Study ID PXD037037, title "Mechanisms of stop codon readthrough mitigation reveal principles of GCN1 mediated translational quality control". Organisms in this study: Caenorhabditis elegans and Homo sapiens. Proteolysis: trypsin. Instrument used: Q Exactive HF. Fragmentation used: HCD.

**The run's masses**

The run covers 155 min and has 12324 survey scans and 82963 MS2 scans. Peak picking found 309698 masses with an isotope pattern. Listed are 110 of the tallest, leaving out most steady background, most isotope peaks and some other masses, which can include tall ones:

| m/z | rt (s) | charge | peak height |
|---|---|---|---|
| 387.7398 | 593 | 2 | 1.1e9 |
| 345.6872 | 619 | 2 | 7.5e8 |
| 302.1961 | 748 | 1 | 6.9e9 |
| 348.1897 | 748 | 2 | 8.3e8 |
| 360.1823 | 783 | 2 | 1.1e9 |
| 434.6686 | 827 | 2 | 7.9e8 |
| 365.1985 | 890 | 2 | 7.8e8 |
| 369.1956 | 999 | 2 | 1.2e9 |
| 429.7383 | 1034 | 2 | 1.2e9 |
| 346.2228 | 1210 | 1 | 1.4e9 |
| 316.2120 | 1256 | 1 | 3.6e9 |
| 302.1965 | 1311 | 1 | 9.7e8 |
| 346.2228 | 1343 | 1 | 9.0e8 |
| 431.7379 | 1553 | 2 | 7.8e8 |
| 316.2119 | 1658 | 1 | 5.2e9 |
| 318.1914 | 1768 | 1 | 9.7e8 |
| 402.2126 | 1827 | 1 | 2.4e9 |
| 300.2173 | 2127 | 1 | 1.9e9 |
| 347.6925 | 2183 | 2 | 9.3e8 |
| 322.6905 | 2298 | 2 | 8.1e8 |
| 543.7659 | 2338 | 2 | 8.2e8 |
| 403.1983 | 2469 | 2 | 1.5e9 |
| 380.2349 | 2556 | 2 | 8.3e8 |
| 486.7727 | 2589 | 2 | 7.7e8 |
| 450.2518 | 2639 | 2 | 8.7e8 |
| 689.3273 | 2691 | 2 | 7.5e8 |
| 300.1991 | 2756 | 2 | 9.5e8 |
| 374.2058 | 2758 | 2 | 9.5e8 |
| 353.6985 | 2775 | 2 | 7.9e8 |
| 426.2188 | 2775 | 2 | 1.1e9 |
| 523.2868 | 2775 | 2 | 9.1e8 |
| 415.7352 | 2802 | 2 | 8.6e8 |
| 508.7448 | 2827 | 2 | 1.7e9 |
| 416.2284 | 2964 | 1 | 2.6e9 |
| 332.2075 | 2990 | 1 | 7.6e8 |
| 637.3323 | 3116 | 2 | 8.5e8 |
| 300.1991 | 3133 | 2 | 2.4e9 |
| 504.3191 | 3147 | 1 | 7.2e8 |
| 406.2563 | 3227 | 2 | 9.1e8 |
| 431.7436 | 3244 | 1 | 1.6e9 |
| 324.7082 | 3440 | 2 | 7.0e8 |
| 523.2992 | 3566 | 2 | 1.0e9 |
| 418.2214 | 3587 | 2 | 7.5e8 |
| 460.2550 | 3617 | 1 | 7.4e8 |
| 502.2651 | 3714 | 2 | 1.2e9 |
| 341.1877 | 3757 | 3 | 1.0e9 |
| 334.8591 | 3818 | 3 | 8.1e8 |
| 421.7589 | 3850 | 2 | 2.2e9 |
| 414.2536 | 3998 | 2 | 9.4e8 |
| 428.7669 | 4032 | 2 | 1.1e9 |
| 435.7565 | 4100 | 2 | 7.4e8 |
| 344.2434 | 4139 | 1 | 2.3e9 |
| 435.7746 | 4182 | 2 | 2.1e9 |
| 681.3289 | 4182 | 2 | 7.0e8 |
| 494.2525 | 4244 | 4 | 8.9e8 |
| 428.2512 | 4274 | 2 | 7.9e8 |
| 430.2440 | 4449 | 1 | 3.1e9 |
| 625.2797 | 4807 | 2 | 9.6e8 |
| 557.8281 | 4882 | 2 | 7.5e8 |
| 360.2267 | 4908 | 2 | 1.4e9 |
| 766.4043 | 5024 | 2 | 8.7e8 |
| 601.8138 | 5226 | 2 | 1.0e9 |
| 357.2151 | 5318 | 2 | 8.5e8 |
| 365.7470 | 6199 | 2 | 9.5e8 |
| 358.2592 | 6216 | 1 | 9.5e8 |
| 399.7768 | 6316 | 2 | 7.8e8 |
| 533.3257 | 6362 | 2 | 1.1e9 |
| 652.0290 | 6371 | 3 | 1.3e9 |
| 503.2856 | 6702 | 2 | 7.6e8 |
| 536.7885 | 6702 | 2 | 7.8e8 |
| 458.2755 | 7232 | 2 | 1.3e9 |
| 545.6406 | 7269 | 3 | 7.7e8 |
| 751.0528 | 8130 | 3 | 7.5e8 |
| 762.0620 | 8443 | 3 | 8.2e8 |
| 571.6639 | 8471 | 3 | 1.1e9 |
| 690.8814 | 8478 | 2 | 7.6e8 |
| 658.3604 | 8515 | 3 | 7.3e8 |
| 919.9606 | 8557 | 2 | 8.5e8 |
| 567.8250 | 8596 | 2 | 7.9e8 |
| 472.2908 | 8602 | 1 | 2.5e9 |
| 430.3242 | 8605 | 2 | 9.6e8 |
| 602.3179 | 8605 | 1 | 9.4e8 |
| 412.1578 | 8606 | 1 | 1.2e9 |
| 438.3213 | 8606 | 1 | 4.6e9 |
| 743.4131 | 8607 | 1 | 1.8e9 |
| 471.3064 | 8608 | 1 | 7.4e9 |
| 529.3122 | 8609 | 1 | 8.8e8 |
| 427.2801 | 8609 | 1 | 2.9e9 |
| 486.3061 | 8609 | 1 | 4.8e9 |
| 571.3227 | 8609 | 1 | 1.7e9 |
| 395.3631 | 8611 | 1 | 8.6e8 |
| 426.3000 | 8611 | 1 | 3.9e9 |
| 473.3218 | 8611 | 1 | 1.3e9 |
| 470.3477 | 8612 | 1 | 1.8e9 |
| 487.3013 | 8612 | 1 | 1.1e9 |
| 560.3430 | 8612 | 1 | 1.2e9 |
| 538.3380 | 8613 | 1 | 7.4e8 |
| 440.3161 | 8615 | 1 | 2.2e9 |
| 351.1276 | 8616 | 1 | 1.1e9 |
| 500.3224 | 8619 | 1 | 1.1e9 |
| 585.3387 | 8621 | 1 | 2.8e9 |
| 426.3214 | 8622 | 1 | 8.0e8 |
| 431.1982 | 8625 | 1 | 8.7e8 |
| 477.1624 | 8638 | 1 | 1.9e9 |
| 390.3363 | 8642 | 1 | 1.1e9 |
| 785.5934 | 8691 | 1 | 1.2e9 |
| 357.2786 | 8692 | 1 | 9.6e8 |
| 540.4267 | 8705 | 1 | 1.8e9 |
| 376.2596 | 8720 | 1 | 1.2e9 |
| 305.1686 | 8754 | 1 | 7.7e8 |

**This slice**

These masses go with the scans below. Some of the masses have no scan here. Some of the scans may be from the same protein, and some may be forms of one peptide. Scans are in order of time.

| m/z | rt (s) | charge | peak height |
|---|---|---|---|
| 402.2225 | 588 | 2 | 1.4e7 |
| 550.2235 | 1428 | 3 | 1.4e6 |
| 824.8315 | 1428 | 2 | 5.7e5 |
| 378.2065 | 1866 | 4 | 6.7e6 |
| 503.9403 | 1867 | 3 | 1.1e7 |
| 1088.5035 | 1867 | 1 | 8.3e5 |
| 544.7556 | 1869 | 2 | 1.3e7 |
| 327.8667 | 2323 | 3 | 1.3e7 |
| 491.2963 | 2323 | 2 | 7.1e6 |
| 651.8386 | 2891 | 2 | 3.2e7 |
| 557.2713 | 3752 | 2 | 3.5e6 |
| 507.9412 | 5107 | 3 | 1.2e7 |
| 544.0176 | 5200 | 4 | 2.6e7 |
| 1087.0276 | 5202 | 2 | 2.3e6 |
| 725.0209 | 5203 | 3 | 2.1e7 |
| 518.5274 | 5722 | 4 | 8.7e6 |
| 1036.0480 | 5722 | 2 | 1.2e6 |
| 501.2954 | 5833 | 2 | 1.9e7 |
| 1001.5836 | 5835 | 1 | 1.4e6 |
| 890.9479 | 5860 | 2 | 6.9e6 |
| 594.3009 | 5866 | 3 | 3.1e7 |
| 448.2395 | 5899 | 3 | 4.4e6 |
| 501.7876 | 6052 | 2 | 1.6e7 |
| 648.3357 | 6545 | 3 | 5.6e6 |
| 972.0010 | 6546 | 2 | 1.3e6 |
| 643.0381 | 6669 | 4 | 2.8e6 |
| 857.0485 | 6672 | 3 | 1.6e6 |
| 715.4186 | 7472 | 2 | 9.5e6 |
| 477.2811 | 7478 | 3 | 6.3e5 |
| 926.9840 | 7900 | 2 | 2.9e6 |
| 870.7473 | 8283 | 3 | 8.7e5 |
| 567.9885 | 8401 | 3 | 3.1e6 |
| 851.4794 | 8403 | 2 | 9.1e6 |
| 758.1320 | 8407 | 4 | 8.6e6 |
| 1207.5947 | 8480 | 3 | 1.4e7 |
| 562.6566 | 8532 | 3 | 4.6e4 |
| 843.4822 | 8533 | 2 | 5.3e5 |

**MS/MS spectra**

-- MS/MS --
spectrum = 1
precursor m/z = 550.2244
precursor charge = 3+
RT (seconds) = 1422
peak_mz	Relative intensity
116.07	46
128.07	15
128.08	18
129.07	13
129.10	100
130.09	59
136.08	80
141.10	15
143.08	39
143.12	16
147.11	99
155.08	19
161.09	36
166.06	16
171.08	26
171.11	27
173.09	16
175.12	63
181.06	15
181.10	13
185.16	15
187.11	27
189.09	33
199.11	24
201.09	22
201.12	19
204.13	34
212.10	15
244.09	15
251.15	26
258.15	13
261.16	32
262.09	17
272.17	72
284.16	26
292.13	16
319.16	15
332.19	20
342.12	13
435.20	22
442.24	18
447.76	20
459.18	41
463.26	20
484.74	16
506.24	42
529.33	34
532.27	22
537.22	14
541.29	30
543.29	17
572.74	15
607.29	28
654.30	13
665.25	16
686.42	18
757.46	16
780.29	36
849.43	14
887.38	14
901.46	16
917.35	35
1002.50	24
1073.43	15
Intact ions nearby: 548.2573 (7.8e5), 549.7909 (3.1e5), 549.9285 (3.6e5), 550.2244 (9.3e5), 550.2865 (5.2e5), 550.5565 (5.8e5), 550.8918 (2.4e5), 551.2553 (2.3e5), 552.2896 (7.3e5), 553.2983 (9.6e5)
Leading candidate: STSNDAGVHDDDMER, probability 99%
Protein: p-GlycoProtein related (pgp-6, Q22656)
Matched peaks: a2+ 161.09, b2-H2O+ 171.08, y1+ 175.12, b2+ 189.09, int. DAG 244.09, y3+ 435.20, y7++ 459.18, y9++ 537.22, y10++ 572.74, y5+ 665.25, y6+ 780.29, y7+ 917.35, y9+ 1073.43

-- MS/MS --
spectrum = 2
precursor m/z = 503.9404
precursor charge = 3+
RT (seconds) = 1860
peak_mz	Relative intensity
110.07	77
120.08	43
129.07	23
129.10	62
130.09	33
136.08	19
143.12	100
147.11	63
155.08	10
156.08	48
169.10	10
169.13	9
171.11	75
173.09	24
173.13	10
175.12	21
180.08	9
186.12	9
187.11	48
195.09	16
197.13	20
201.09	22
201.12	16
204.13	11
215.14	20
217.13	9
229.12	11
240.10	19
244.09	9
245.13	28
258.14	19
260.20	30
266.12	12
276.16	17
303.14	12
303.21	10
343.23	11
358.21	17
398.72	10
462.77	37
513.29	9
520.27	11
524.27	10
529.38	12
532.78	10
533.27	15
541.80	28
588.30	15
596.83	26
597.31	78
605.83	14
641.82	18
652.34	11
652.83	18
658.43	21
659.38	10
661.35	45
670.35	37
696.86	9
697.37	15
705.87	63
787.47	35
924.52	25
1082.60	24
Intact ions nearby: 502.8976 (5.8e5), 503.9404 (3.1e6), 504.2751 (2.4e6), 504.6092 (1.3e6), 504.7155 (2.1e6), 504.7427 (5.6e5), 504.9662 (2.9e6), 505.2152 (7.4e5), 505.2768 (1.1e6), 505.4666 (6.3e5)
Leading candidate: VAEQGTHEELLRK, probability 99%
Protein: p-GlycoProtein related (pgp-6, Q22656)
Matched peaks: imm. H 110.07, y1-H2O+ 129.10, y1-NH3+ 130.09, a2+ 143.12, y1+ 147.11, b2+ 171.11, int. AE-CO 173.09, int. AE 201.09, y2+ 303.21, y7++ 462.77, y8++ 513.29, y4+ 529.38, y9++ 541.80, y10-H2O++ 596.83, y10-NH3++ 597.31, y10++ 605.83, y5+ 658.43, y11-H2O++ 661.35, y11++ 670.35, y12-H2O++ 696.86, y12++ 705.87, y6+ 787.47, y7+ 924.52, y9+ 1082.60

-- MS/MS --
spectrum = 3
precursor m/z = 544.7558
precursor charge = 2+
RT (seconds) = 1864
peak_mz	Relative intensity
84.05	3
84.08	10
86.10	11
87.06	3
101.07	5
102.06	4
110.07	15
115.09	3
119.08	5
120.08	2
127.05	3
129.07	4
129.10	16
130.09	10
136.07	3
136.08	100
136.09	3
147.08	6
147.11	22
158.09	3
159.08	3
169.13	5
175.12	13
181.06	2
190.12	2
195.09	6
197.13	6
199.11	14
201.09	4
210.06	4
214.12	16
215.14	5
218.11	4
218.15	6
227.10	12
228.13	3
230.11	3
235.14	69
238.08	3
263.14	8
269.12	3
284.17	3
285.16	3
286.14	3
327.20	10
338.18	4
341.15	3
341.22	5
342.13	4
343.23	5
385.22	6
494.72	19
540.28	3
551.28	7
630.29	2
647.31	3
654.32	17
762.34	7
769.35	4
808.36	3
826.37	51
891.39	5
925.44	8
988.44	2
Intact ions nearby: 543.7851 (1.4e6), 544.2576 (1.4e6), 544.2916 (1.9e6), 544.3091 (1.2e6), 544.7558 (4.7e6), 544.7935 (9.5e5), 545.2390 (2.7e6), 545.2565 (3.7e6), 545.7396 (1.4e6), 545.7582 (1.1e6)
Leading candidate: YVGDNTTYR, probability 99%
Protein: p-GlycoProtein related (pgp-6, Q22656)
Matched peaks: imm. N 87.06, imm. Y 136.08, y1-NH3+ 158.09, y1+ 175.12, a2+ 235.14, b2+ 263.14, y2+ 338.18, y4+ 540.28, y5+ 654.32, y6+ 769.35, y7-H2O+ 808.36, y7+ 826.37, y8+ 925.44

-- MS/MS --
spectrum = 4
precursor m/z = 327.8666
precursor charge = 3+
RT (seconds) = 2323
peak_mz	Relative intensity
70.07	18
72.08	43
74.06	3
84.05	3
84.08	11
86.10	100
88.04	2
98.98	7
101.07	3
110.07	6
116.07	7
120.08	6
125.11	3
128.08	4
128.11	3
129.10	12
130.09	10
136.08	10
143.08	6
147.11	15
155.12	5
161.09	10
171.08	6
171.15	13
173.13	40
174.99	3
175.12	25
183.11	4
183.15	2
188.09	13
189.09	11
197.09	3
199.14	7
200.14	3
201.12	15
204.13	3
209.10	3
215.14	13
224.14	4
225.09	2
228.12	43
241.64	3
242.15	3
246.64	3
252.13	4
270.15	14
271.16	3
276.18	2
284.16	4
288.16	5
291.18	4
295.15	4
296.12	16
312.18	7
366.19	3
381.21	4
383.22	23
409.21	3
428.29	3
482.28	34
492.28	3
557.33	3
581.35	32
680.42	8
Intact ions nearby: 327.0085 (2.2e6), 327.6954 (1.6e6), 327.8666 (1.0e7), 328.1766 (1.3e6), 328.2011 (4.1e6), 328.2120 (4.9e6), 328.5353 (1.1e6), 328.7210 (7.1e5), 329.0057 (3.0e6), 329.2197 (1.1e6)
Leading candidate: LSTVVVAHR, probability 99%
Protein: p-GlycoProtein related (pgp-6, Q22656)
Matched peaks: imm. V 72.08, imm. T 74.06, imm. L/I 86.10, imm. H 110.07, int. ST-CO 161.09, int. ST-H2O 171.08, int. VV-CO 171.15, a2+ 173.13, y1+ 175.12, b2-H2O+ 183.11, int. ST 189.09, int. VV 199.14, b2+ 201.12, int. AH 209.10, y4++ 241.64, int. STV-H2O 270.15, b3-H2O+ 284.16, int. STV 288.16, y5++ 291.18, y2-NH3+ 295.15, y2+ 312.18, y3-NH3+ 366.19, y3+ 383.22, y4+ 482.28, y5+ 581.35, y6+ 680.42

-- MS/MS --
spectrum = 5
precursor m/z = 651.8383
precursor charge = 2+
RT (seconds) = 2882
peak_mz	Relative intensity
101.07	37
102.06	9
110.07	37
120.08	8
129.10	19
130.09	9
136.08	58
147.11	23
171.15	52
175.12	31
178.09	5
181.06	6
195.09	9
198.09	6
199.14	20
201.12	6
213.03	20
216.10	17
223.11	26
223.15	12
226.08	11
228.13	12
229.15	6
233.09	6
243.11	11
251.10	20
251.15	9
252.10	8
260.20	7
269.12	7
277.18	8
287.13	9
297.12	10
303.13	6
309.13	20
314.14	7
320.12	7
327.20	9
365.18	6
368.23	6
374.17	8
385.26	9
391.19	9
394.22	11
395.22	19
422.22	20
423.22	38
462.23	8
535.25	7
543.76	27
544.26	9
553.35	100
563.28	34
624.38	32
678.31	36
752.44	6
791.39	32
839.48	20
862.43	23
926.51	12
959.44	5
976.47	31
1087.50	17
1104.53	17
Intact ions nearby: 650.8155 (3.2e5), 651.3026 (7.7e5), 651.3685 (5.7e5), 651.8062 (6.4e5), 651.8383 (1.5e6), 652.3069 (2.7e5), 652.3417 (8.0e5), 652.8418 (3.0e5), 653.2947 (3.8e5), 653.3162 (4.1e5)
Leading candidate: VVQNALDTASER, probability 99%
Protein: p-GlycoProtein related (pgp-6, Q22656)
Matched peaks: imm. Q 101.07, imm. E 102.06, a2+ 171.15, y1+ 175.12, b2+ 199.14, y2-NH3+ 287.13, int. QNA 314.14, b3+ 327.20, y3-NH3+ 374.17, y3+ 391.19, y4+ 462.23, y10-H2O++ 543.76, y10-NH3++ 544.26, y5+ 563.28, y6+ 678.31, y7+ 791.39, y8+ 862.43, y9-NH3+ 959.44, y9+ 976.47, y10-NH3+ 1087.50, y10+ 1104.53

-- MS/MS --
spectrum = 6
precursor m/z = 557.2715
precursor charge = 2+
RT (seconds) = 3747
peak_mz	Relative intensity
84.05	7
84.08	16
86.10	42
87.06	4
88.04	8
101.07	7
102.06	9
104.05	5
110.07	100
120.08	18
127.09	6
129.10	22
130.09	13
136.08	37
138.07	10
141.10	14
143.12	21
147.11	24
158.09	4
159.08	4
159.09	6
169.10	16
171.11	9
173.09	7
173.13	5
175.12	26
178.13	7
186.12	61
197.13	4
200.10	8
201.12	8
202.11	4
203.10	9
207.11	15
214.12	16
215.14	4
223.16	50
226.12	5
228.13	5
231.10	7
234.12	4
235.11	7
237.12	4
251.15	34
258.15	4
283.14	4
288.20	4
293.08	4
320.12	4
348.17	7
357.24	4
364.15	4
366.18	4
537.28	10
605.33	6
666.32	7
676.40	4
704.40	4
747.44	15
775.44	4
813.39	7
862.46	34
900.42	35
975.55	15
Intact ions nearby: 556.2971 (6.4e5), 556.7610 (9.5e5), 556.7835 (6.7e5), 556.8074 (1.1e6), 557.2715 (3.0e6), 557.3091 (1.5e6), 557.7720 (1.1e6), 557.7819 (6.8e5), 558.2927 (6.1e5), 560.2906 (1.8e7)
Leading candidate: NVSFEYAQR, probability 99%
Protein: a variant or close relative of p-GlycoProtein related (pgp-6, Q22656)
Matched peaks: imm. E-H2O 84.05, a1+ 87.06, imm. Q 101.07, imm. E 102.06, imm. F 120.08, imm. Y 136.08, y1-NH3+ 158.09, y1+ 175.12, a2+ 186.12, b2+ 214.12, b3-H2O+ 283.14, int. SFE 364.15, y4+ 537.28, y5+ 666.32, y6+ 813.39, y7+ 900.42

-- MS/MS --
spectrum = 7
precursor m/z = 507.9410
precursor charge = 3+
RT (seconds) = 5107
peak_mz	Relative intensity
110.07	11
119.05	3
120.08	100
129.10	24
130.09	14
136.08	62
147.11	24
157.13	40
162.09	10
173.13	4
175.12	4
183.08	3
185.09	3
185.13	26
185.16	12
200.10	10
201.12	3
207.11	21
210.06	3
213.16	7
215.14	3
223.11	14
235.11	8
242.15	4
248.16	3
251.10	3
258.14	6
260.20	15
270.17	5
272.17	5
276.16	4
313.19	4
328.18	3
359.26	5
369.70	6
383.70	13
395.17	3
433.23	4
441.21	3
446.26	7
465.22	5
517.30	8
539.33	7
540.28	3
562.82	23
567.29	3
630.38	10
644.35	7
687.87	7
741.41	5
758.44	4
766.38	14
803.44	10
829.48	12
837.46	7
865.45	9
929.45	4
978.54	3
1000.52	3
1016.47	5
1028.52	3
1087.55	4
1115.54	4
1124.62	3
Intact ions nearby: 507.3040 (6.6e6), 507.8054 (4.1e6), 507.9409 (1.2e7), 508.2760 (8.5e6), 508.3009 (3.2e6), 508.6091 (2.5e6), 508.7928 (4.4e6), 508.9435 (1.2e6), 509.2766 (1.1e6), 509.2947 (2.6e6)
Leading candidate: FSYPTRPDAQVLK, probability 99%
Protein: p-GlycoProtein related (pgp-6, Q22656)
Matched peaks: imm. F 120.08, y1-H2O+ 129.10, y1-NH3+ 130.09, imm. Y 136.08, y1+ 147.11, int. VL-CO 185.16, int. AQ 200.10, a2+ 207.11, int. VL 213.16, int. SY-CO 223.11, b2+ 235.11, int. SY 251.10, y2+ 260.20, y3+ 359.26, y10++ 562.82, int. PTRPD 567.29, y11++ 644.35, y12++ 687.87

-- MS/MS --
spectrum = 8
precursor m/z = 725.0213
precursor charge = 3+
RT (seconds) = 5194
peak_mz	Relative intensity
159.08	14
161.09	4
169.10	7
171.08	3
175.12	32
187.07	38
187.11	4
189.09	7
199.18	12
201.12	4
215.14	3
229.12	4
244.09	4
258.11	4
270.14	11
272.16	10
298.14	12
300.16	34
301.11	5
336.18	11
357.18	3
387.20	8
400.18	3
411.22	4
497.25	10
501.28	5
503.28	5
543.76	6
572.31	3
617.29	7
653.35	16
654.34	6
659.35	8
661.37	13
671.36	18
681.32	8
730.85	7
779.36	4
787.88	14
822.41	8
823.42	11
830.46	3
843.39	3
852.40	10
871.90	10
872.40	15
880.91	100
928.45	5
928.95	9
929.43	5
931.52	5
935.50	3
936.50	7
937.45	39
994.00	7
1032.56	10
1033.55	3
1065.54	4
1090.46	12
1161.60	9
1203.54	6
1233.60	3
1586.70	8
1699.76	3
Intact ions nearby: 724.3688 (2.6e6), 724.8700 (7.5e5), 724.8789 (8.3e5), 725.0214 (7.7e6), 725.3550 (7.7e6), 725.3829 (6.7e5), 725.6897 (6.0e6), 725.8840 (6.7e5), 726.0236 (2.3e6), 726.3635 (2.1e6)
Leading candidate: GEIIGENVQFHYDQRPDR, probability 99%
Protein: p-GlycoProtein related (pgp-6, Q22656)
Matched peaks: a2+ 159.08, y1+ 175.12, b2+ 187.07, int. EN 244.09, a3+ 272.16, b3+ 300.16, int. GEN 301.11, y5++ 336.18, y3+ 387.20, int. GENV 400.18, int. DQRP 497.25, y8++ 543.76, y9++ 617.29, y5-H2O+ 653.35, y5+ 671.36, y10++ 681.32, y11++ 730.85, y12-NH3++ 779.36, y12++ 787.88, y13-H2O++ 843.39, y13++ 852.40, y14-H2O++ 871.90, y14-NH3++ 872.40, y14++ 880.91, y15-H2O++ 928.45, y15-NH3++ 928.95, y15++ 937.45, y16++ 994.00
Likely also present: VDPAELYSAPTQR, 2+, precursor 723.87. Ions: y4+ 501.28, y5+ 572.31, y6+ 659.35, y7+ 822.41, y8+ 935.50

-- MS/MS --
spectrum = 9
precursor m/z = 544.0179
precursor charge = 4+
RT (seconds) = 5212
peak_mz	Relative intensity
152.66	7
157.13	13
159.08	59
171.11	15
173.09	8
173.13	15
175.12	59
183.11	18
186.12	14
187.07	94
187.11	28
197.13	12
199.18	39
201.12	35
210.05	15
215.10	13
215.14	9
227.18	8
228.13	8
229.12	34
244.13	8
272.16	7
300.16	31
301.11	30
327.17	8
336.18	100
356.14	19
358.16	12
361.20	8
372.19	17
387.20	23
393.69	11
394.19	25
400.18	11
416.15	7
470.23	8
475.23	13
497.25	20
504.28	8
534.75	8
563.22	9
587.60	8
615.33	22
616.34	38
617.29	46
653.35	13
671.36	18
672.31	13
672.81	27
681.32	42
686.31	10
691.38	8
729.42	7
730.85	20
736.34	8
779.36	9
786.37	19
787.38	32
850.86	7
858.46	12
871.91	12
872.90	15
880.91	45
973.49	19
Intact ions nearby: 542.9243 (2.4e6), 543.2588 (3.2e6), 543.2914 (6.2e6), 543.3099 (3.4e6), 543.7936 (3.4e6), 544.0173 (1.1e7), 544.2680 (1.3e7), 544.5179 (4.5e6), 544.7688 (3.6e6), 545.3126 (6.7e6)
Same neutral mass as scan 8, in a different charge state and at about the same time. Shared peaks include that scan's y1+, y3+, y5+, y5++, y9++, y10++, y11++ and y14++.
Leading candidate: GEIIGENVQFHYDQRPDR, probability 99%
Protein: p-GlycoProtein related (pgp-6, Q22656)
Matched peaks: a2+ 159.08, int. IG 171.11, y1+ 175.12, b2+ 187.07, int. II-CO 199.18, int. II 227.18, int. VQ 228.13, a3+ 272.16, b3+ 300.16, int. GEN 301.11, y5-H2O++ 327.17, y5++ 336.18, y3+ 387.20, y6++ 393.69, int. GENV 400.18, int. HYD 416.15, y7++ 475.23, int. DQRP 497.25, y8-H2O++ 534.75, int. FHYD 563.22, y14+++ 587.60, y9++ 617.29, y5-H2O+ 653.35, y5+ 671.36, y10-H2O++ 672.31, y10-NH3++ 672.81, y10++ 681.32, y11++ 730.85, y12-NH3++ 779.36, y14-H2O++ 871.91, y14++ 880.91

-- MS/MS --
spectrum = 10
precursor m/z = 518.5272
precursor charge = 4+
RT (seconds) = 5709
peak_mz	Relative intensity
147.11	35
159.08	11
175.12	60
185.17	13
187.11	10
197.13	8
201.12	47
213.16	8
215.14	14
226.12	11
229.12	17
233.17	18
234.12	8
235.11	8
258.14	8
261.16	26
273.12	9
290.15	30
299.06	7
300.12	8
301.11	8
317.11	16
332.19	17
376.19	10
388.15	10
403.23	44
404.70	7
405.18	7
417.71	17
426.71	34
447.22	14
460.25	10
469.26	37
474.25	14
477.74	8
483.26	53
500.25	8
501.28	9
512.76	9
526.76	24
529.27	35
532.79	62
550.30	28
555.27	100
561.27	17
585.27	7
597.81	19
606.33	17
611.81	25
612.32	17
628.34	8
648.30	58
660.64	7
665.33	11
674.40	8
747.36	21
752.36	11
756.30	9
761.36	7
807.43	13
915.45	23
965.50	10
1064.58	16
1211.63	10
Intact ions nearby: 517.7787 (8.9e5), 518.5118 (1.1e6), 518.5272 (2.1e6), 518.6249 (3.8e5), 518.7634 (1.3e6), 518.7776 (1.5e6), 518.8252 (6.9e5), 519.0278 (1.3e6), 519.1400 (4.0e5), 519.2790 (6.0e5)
Leading candidate: KIEEHNTLVFIVSNDANK, probability 99%
Protein: Large ribosomal subunit protein uL23A (rpl-23A.1, P48162)
Matched peaks: y1+ 147.11, y2+ 261.16, int. NDA 301.11, int. SND 317.11, y3+ 332.19, b6++ 376.19, b7-H2O++ 417.71, b7++ 426.71, y4+ 447.22, b8-H2O++ 474.25, b8++ 483.26, b9++ 532.79, y5+ 561.27, b10-NH3++ 597.81, b10++ 606.33, y6+ 648.30, y7+ 747.36, y16++ 915.45, b8+ 965.50, b9+ 1064.58, b10+ 1211.63
Likely also present: VRGTDVESAHGIPSDFLDR, 4+, precursor 518.51. Ions: y1+ 175.12, y2+ 290.15, y3+ 403.23, b5+ 529.27, y4+ 550.30, b6+ 628.34, y5+ 665.33, y6+ 752.36

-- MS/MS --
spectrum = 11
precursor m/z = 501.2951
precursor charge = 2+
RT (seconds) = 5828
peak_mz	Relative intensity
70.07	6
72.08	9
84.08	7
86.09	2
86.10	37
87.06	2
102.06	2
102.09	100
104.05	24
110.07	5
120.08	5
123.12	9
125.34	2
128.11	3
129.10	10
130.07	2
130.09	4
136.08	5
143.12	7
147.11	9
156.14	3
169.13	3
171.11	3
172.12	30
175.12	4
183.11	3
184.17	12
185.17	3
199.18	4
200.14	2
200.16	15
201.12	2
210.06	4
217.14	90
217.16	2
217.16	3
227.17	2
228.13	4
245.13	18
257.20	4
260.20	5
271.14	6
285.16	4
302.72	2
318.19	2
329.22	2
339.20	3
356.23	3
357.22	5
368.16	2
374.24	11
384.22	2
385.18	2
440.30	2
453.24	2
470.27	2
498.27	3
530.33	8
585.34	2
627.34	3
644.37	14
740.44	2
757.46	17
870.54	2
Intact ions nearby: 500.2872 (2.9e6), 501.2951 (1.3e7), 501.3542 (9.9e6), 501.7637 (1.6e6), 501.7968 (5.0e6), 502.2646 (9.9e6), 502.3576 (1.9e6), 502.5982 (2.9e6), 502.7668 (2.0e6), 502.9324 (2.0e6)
Leading candidate: MILNGVNLK, probability 99%
Protein: p-GlycoProtein related (pgp-6, Q22656)
Matched peaks: imm. V 72.08, imm. K-NH3 84.08, imm. L/I 86.10, imm. N 87.06, imm. M 104.05, y1-H2O+ 129.10, y1-NH3+ 130.09, y1+ 147.11, int. IL-CO 199.18, a2+ 217.14, int. IL 227.17, int. LN 228.13, b2+ 245.13, y2+ 260.20, int. NGV 271.14, int. LNG 285.16, y3-H2O+ 356.23, y3-NH3+ 357.22, y3+ 374.24, int. LNGV 384.22, int. NGVN 385.18, y5+ 530.33, y6+ 644.37, y7-NH3+ 740.44, y7+ 757.46, y8+ 870.54

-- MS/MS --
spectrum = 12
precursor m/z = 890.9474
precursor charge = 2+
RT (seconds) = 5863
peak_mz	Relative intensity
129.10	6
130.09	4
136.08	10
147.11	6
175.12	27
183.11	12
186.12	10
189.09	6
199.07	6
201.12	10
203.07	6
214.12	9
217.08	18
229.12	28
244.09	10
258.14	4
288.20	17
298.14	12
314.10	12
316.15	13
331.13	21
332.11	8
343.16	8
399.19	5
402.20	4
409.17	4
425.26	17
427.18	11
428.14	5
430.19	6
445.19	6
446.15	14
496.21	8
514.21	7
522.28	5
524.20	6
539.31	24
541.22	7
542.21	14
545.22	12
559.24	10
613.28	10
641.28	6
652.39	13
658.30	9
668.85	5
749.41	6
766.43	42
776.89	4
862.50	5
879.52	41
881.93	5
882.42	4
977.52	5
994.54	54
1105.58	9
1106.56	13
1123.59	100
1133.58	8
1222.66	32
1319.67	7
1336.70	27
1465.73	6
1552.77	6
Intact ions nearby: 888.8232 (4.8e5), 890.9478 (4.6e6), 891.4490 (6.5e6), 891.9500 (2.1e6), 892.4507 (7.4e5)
Leading candidate: IDSENVEDINLNHLR, probability 99%
Protein: p-GlycoProtein related (pgp-6, Q22656)
Matched peaks: y1+ 175.12, int. NV-CO 186.12, int. SE-CO 189.09, int. SE-H2O 199.07, a2+ 201.12, int. DS 203.07, int. NV 214.12, int. SE 217.08, b2+ 229.12, int. EN 244.09, y2+ 288.20, b3-H2O+ 298.14, int. DSE-H2O 314.10, b3+ 316.15, int. SEN 331.13, int. DSE 332.11, int. ENV 343.16, y3+ 425.26, b4-H2O+ 427.18, int. SENV 430.19, b4+ 445.19, int. DSEN 446.15, y4-NH3+ 522.28, y4+ 539.31, b5-H2O+ 541.22, b5-NH3+ 542.21, b5+ 559.24, b6-NH3+ 641.28, y5+ 652.39, b6+ 658.30, y11++ 668.85, y6-NH3+ 749.41, y6+ 766.43, y13++ 776.89, y7-NH3+ 862.50, y7+ 879.52, y8-NH3+ 977.52, y8+ 994.54, y9-H2O+ 1105.58, y9-NH3+ 1106.56, y9+ 1123.59, y10+ 1222.66, y11-NH3+ 1319.67, y11+ 1336.70, y13+ 1552.77

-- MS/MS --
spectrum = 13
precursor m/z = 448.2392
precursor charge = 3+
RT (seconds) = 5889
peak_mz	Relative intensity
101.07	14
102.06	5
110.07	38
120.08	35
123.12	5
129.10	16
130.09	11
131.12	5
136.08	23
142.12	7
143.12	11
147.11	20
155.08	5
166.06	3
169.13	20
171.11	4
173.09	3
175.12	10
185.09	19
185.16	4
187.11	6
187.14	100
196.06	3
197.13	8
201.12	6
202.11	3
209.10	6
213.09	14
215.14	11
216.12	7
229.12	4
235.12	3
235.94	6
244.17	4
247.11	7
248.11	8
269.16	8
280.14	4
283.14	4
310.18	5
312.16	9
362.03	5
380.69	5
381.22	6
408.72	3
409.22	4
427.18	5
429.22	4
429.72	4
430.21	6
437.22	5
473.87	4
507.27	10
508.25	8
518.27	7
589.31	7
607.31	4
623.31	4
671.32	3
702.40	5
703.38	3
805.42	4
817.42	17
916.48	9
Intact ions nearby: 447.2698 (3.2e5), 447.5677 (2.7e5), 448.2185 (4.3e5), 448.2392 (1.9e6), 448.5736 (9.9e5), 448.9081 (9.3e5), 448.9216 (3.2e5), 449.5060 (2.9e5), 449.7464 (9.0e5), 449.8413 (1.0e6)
Leading candidate: TIDPVDLAHAYK, probability 99%
Protein: a variant or close relative of p-GlycoProtein related (pgp-6, Q22656)
Matched peaks: imm. H 110.07, y1-H2O+ 129.10, y1-NH3+ 130.09, imm. Y 136.08, y1+ 147.11, int. DP-CO 185.09, a2+ 187.14, b2-H2O+ 197.13, int. ID-CO 201.12, int. AH 209.10, int. DP 213.09, b2+ 215.14, int. ID 229.12, int. AHA 280.14, y2+ 310.18, b3-H2O+ 312.16, y3+ 381.22, int. DPVD 427.18, int. DLAH 437.22, y9++ 507.27, y4+ 518.27, y5+ 589.31, b6-H2O+ 623.31, y6+ 702.40, y7+ 817.42, y8+ 916.48

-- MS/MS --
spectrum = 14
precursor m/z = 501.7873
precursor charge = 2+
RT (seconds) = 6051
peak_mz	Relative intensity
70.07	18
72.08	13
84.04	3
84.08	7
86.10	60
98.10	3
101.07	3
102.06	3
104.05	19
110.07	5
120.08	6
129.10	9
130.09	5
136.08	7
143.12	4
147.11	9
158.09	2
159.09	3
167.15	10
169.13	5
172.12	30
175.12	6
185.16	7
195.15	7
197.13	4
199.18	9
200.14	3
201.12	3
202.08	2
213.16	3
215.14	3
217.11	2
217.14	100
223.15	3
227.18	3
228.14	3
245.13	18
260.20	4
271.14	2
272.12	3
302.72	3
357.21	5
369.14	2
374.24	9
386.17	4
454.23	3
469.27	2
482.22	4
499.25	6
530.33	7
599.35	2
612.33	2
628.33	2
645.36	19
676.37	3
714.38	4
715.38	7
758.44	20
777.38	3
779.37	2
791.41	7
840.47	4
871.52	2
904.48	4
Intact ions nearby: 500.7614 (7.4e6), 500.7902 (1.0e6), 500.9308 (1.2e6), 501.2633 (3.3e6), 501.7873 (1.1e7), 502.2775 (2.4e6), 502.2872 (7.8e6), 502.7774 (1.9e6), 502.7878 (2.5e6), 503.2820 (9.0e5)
Against scan 11, the neutral mass is about 0.98 Da heavier. Shared peaks include that scan's b2+, y1+, y2+, y3+ and y5+. Shifted by that mass: scan 11's y6+ to 645.36, y7+ to 758.44, y8+ to 871.52.
Leading candidate: MILN[Deamidated]GVNLK, probability 99%
Protein: p-GlycoProtein related (pgp-6, Q22656)
Matched peaks: imm. V 72.08, imm. K-NH3 84.08, imm. L/I 86.10, imm. M 104.05, y1-H2O+ 129.10, y1-NH3+ 130.09, y1+ 147.11, int. IL-CO 199.18, int. NL-CO 200.14, a2+ 217.14, int. IL 227.18, int. NL 228.14, b2+ 245.13, y2+ 260.20, int. GVN 271.14, int. N[Deamidated]GV 272.12, y3-NH3+ 357.21, y3+ 374.24, int. N[Deamidated]GVN 386.17, y5+ 530.33, y6-NH3+ 628.33, y6+ 645.36, y7+ 758.44, y8+ 871.52

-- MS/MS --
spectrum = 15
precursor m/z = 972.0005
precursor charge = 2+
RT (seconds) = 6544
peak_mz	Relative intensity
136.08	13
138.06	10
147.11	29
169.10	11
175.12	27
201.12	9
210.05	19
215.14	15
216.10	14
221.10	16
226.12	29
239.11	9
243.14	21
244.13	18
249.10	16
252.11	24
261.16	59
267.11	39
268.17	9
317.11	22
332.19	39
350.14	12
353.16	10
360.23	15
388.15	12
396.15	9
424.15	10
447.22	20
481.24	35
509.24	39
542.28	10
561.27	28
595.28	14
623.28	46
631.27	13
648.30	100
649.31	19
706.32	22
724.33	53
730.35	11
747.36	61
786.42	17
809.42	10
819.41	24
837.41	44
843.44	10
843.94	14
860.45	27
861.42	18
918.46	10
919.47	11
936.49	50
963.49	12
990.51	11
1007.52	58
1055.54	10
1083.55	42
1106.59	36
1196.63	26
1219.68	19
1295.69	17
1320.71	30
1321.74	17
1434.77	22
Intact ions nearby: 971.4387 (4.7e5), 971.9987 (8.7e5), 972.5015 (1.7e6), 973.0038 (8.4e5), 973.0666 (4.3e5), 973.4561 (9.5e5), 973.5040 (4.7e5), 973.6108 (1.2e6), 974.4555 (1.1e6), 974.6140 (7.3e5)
Against scan 10, this peptide measures about 128.09 Da lighter. Shared peaks include that scan's y1+, y2+, y3+, y4+, y5+, y6+ and y7+. Shifted by that mass, divided by the ion's charge: scan 10's b8+ to 837.41 (b7+ here), b9+ to 936.49 (b8+ here), b10+ to 1083.55 (b9+ here), b10++ to 542.28 (b9++ here).
Leading candidate: IEEHNTLVFIVSNDANK, probability 99%
Protein: Large ribosomal subunit protein uL23A (rpl-23A.1, P48162)
Matched peaks: y1+ 147.11, a2+ 215.14, int. NT 216.10, int. EH-CO 239.11, b2+ 243.14, y2-NH3+ 244.13, int. EH-H2O 249.10, int. HN 252.11, y2+ 261.16, int. EH 267.11, int. SND 317.11, y3+ 332.19, int. HNT 353.16, int. LVF 360.23, int. SNDA 388.15, int. EEH 396.15, y4+ 447.22, a4+ 481.24, b4+ 509.24, b9++ 542.28, y5+ 561.27, a5+ 595.28, b5+ 623.28, y6-NH3+ 631.27, y6+ 648.30, b6-H2O+ 706.32, b6+ 724.33, y7-NH3+ 730.35, y7+ 747.36, y14++ 786.42, b7-H2O+ 819.41, b7+ 837.41, y8+ 860.45, b8-H2O+ 918.46, b8-NH3+ 919.47, b8+ 936.49, prec-NH3++ 963.49, y9+ 1007.52, b9+ 1083.55, y10+ 1106.59, b10+ 1196.63, y11+ 1219.68, b11+ 1295.69, y12+ 1320.71, y13+ 1434.77

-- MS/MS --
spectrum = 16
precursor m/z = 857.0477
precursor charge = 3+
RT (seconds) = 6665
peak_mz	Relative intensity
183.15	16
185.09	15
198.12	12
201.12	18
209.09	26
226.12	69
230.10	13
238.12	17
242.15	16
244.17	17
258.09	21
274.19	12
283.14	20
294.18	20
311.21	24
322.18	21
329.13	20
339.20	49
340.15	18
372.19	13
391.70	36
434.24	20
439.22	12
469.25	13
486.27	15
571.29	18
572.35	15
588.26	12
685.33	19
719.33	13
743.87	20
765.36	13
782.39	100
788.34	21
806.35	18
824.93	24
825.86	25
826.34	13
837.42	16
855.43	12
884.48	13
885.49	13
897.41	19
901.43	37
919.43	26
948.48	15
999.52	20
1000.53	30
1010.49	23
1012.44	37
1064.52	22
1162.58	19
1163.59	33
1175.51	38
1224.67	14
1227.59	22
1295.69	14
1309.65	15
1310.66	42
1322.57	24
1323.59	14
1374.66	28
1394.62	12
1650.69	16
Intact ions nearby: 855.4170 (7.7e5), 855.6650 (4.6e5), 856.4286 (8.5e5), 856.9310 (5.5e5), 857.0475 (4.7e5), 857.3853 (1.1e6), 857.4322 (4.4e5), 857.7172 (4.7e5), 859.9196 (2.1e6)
Leading candidate: SFSHM[Oxidation]LSLPC[Carbamidomethyl]AFYDDPNHSATR, probability 99%
Protein: p-GlycoProtein related (pgp-6, Q22656)
Matched peaks: int. PC[Carbamidomethyl]A 329.13, y7++ 391.70, y4+ 434.24, y5+ 571.29, y10++ 588.26, y6+ 685.33, b6+ 719.33, y7-NH3+ 765.36, y7+ 782.39, b7-H2O+ 788.34, b7+ 806.35, y14++ 825.86, y8+ 897.41, b8-H2O+ 901.43, b8+ 919.43, y9+ 1012.44, y10+ 1175.51, y11+ 1322.57, b12+ 1394.62, y14+ 1650.69

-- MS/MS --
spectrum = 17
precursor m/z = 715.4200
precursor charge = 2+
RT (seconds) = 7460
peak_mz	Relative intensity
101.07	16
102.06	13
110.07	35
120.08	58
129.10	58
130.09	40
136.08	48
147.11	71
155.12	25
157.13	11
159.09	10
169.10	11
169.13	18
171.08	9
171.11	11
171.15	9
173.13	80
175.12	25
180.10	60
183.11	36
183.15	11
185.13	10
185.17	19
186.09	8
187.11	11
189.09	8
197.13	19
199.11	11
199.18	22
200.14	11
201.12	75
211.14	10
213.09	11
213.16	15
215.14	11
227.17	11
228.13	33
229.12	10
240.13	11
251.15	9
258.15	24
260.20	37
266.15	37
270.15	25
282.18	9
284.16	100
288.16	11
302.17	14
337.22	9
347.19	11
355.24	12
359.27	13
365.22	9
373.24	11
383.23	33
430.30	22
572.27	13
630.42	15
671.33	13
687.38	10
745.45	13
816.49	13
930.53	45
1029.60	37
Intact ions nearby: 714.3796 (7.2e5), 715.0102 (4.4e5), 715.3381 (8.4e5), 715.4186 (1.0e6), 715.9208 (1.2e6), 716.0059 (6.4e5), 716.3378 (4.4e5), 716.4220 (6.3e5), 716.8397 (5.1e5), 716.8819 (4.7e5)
Leading candidate: LSTVVNADSIAVLK, probability 99%
Protein: p-GlycoProtein related (pgp-6, Q22656)
Matched peaks: y1-H2O+ 129.10, y1-NH3+ 130.09, y1+ 147.11, int. IA-CO 157.13, int. ST-H2O 171.08, int. AV 171.11, a2+ 173.13, b2-H2O+ 183.11, int. IA 185.13, int. VL-CO 185.17, int. NA 186.09, int. ST 189.09, b2+ 201.12, int. VL 213.16, y2+ 260.20, int. STV-H2O 270.15, b3-H2O+ 284.16, int. STV 288.16, b3+ 302.17, y3+ 359.27, b4-H2O+ 383.23, y4+ 430.30, y6+ 630.42, y7+ 745.45, y8+ 816.49, y9+ 930.53, y10+ 1029.60

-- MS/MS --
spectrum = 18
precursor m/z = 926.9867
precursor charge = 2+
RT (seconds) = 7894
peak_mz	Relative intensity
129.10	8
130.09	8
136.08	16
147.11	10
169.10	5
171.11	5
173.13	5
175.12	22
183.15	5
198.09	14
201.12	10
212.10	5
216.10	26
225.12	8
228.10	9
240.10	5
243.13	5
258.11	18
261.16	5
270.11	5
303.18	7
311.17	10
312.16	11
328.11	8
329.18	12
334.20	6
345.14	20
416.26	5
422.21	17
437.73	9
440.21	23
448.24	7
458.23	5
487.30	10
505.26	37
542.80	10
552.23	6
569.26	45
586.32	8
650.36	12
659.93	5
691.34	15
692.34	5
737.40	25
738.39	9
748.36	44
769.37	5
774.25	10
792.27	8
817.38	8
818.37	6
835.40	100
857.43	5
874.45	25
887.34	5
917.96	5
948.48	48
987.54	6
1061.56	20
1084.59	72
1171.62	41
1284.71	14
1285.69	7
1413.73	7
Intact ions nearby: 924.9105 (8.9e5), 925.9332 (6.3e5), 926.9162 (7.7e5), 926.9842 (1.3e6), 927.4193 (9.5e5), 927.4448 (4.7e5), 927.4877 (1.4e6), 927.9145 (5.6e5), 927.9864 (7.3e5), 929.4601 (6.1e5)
Leading candidate: [Gln->pyro-Glu]-QLSQELSPLHSYAIQR, probability 99%
Protein: p-GlycoProtein related (pgp-6, Q22656)
Matched peaks: imm. Y 136.08, int. LS-CO 173.13, y1+ 175.12, int. SQ-H2O 198.09, int. LS 201.12, int. SQ 216.10, b2+ 225.12, int. QE-H2O 240.10, int. EL 243.13, int. QE 258.11, y2+ 303.18, int. LSQ-H2O 311.17, b3+ 312.16, int. LSQ 329.18, int. SQE 345.14, y3+ 416.26, b4-H2O+ 422.21, b4+ 440.21, y4+ 487.30, y9++ 542.80, b5-NH3+ 552.23, b5+ 569.26, y10++ 586.32, y5+ 650.36, y6+ 737.40, b7+ 769.37, y7-NH3+ 857.43, y7+ 874.45, y8+ 987.54, y9+ 1084.59, y10+ 1171.62, y11+ 1284.71

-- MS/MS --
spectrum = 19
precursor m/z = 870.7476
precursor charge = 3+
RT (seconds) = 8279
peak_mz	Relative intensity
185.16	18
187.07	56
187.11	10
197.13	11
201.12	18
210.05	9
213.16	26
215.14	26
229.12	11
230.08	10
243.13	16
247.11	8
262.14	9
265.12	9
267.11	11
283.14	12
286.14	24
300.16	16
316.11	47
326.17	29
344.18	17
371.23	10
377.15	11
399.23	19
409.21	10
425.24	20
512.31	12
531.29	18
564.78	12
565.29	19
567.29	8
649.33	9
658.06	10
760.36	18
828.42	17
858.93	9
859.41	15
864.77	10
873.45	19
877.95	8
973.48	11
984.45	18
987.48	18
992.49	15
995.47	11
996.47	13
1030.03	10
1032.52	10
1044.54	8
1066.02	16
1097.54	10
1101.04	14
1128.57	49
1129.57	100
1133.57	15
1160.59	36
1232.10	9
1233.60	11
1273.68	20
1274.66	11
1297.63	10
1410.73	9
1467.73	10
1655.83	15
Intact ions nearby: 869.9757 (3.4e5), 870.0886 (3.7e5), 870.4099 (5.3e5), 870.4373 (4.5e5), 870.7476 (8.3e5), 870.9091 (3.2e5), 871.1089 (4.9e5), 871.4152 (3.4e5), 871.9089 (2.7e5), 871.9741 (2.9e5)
Leading candidate: DAEYFDNVSTGHLSTVLNDNLER at M+1, probability 99%
Protein: a variant or close relative of p-GlycoProtein related (pgp-6, Q22656)
Matched peaks: b2+ 187.07, b3+ 316.11, int. FDN 377.15, y4+ 531.29, y6+ 760.36, y15++ 828.42, y7+ 873.45, y16++ 877.95, y18++ 992.49, y19++ 1066.02, y10+ 1160.59, y11+ 1273.68, y12+ 1410.73, y13+ 1467.73, y15+ 1655.83

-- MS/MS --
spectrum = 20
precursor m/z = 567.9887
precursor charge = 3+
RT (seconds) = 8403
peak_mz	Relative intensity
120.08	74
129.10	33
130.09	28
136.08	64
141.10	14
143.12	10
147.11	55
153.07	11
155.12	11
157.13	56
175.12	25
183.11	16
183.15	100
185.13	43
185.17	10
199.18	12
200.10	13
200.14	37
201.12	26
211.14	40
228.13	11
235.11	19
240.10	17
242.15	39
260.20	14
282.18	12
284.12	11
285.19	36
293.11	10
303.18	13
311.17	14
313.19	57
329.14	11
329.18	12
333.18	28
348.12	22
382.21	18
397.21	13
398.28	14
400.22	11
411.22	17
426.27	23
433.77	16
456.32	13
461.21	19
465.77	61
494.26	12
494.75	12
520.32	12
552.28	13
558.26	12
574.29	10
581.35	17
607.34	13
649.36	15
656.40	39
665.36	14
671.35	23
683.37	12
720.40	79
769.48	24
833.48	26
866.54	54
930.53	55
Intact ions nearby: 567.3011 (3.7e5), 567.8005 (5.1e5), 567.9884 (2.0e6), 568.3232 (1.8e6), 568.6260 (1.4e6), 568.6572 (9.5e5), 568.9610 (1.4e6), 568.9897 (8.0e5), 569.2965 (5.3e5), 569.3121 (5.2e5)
Leading candidate: LAGAISSTAPIAEM[Oxidation]LIK, probability 99%
Protein: p-GlycoProtein related (pgp-6, Q22656)
Matched peaks: y1-H2O+ 129.10, y1-NH3+ 130.09, y1+ 147.11, a2+ 157.13, b2+ 185.13, int. AGA 200.10, b3+ 242.15, y2+ 260.20, int. API 282.18, a4+ 285.19, b4+ 313.19, int. GAIS 329.18, int. AEM[Oxidation] 348.12, a5+ 398.28, int. PIAE 411.22, b5+ 426.27, y8-CH4SO++ 433.77, y4-CH4SO+ 456.32, int. IAEM[Oxidation] 461.21, y8++ 465.77, y4+ 520.32, int. PIAEM[Oxidation] 558.26, y5+ 649.36, y6-CH4SO+ 656.40, int. PIAEM[Oxidation]L 671.35, b8-H2O+ 683.37, y6+ 720.40, y7-CH4SO+ 769.48, y7+ 833.48, y8-CH4SO+ 866.54, y8+ 930.53

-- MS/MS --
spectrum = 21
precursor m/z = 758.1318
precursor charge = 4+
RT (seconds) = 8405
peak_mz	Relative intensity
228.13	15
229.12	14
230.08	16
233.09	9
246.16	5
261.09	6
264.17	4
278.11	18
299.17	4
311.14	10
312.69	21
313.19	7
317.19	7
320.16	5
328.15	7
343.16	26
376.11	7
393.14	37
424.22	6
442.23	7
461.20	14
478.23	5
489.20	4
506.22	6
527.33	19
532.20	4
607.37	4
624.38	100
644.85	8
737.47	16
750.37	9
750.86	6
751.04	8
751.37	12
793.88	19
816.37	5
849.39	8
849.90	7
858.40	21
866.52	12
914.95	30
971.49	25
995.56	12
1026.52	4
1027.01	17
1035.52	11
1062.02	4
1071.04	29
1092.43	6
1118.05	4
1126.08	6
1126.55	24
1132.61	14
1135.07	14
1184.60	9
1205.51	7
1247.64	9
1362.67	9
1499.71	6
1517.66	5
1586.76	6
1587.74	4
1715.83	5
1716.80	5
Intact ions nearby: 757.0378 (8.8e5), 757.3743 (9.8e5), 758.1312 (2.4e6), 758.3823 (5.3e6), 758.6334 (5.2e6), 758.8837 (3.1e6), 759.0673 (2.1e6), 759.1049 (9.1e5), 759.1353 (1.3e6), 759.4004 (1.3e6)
Leading candidate: GVYNDLVQAQLLESHDDHEELPPLAAR, probability 99%
Protein: p-GlycoProtein related (pgp-6, Q22656)
Matched peaks: int. VQ 228.13, int. DL 229.12, int. ND 230.08, y2+ 246.16, y5++ 264.17, int. YN 278.11, int. VQA 299.17, y6++ 312.69, int. AQL 313.19, y3+ 317.19, b3+ 320.16, int. NDL 343.16, int. YND 393.14, int. NDLV 442.23, int. YNDL 506.22, y5+ 527.33, b5-NH3+ 532.20, y6+ 624.38, y7+ 737.47, y13++ 750.37, y14++ 793.88, y15-NH3++ 849.90, y15++ 858.40, y16++ 914.95, y17++ 971.49, y9+ 995.56, y18-H2O++ 1026.52, y18-NH3++ 1027.01, y18++ 1035.52, y19-H2O++ 1062.02, y19++ 1071.04, y20-NH3++ 1126.55, y10+ 1132.61, y20++ 1135.07, y21++ 1184.60, y11+ 1247.64, y12+ 1362.67, y14+ 1586.76

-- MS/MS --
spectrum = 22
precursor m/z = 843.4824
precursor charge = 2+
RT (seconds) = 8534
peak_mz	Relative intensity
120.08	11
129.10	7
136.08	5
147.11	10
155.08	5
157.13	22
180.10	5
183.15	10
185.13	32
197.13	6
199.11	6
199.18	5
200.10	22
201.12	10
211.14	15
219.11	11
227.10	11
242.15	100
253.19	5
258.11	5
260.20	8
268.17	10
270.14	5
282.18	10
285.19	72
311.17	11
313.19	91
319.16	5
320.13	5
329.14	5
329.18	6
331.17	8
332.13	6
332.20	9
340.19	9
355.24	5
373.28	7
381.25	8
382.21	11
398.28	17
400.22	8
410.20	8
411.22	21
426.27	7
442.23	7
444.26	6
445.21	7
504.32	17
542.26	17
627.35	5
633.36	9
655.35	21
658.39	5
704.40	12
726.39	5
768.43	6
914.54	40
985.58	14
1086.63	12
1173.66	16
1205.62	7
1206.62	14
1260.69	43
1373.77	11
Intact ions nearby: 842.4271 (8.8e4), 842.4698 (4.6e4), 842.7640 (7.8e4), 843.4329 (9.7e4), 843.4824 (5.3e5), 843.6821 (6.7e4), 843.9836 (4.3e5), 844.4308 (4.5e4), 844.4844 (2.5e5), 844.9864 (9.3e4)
Relative to scan 20, the neutral mass is about 15.99 Da lighter. Shared peaks include scan 20's b2+, b3+, b4+, b5+, y1+ and y2+. Moved by the same mass: scan 20's y4+ to 504.32, y5+ to 633.36, y6+ to 704.40, y8+ to 914.54.
Leading candidate: LAGAISSTAPIAEMLIK, probability 99%
Protein: p-GlycoProtein related (pgp-6, Q22656)
Matched peaks: y1-H2O+ 129.10, y1+ 147.11, a2+ 157.13, int. PI-CO 183.15, b2+ 185.13, int. AGA 200.10, int. IS 201.12, int. PI 211.14, b3+ 242.15, y2+ 260.20, int. TAP 270.14, int. API 282.18, a4+ 285.19, b4+ 313.19, int. GAIS 329.18, int. AEM 332.13, y3+ 373.28, a5+ 398.28, int. PIAE 411.22, b5+ 426.27, y4+ 504.32, int. PIAEM 542.26, y5+ 633.36, int. PIAEML 655.35, y6+ 704.40, y8+ 914.54, y9+ 985.58, y10+ 1086.63, y11+ 1173.66, y12+ 1260.69, y13+ 1373.77

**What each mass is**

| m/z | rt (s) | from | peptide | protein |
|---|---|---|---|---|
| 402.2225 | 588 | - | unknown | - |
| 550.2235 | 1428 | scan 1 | STSNDAGVHDDDMER | pgp-6 |
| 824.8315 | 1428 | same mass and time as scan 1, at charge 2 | STSNDAGVHDDDMER | pgp-6 |
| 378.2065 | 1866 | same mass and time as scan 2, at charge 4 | VAEQGTHEELLRK | pgp-6 |
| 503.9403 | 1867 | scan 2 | VAEQGTHEELLRK | pgp-6 |
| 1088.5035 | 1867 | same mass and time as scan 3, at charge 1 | YVGDNTTYR | pgp-6 |
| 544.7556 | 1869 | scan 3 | YVGDNTTYR | pgp-6 |
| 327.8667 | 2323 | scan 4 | LSTVVVAHR | pgp-6 |
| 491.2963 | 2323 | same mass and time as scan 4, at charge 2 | LSTVVVAHR | pgp-6 |
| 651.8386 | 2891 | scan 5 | VVQNALDTASER | pgp-6 |
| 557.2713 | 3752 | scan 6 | NVSFEYAQR | a variant or close relative of pgp-6 |
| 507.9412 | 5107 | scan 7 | FSYPTRPDAQVLK | pgp-6 |
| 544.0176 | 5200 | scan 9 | GEIIGENVQFHYDQRPDR | pgp-6 |
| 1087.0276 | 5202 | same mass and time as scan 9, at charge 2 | GEIIGENVQFHYDQRPDR | pgp-6 |
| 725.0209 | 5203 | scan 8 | GEIIGENVQFHYDQRPDR | pgp-6 |
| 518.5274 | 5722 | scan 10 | KIEEHNTLVFIVSNDANK | rpl-23A.1 |
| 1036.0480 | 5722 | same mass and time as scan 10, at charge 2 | KIEEHNTLVFIVSNDANK | rpl-23A.1 |
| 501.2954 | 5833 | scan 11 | MILNGVNLK | pgp-6 |
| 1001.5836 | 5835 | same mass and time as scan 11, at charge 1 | MILNGVNLK | pgp-6 |
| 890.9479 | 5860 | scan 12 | IDSENVEDINLNHLR | pgp-6 |
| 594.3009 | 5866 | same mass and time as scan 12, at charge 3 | IDSENVEDINLNHLR | pgp-6 |
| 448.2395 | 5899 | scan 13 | TIDPVDLAHAYK | a variant or close relative of pgp-6 |
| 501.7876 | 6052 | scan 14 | MILN[Deamidated]GVNLK | pgp-6 |
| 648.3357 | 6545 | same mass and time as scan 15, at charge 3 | IEEHNTLVFIVSNDANK | rpl-23A.1 |
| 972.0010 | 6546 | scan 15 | IEEHNTLVFIVSNDANK | rpl-23A.1 |
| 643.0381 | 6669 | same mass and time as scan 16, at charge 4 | SFSHM[Oxidation]LSLPC[Carbamidomethyl]AFYDDPNHSATR | pgp-6 |
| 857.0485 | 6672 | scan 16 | SFSHM[Oxidation]LSLPC[Carbamidomethyl]AFYDDPNHSATR | pgp-6 |
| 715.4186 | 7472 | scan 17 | LSTVVNADSIAVLK | pgp-6 |
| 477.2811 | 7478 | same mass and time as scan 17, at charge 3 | LSTVVNADSIAVLK | pgp-6 |
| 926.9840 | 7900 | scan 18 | [Gln->pyro-Glu]-QLSQELSPLHSYAIQR | pgp-6 |
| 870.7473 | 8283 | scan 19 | DAEYFDNVSTGHLSTVLNDNLER at M+1 | a variant or close relative of pgp-6 |
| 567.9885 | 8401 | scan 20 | LAGAISSTAPIAEM[Oxidation]LIK | pgp-6 |
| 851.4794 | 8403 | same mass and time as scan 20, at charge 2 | LAGAISSTAPIAEM[Oxidation]LIK | pgp-6 |
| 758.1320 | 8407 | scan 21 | GVYNDLVQAQLLESHDDHEELPPLAAR | pgp-6 |
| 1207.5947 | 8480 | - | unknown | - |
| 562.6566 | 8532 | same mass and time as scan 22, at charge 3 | LAGAISSTAPIAEMLIK | pgp-6 |
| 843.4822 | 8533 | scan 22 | LAGAISSTAPIAEMLIK | pgp-6 |

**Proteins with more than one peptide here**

- Scans 1, 2, 3, 4, 5, 6, 7, 8, 9, 11, 12, 13, 14, 16, 17, 18, 19, 20, 21 and 22: 17 peptides of p-GlycoProtein related (pgp-6, Q22656) or of its close relatives.
- Scans 10 and 15: 2 peptides of Large ribosomal subunit protein uL23A (rpl-23A.1, P48162). These scans cover residues 80-97 of its 147 residues.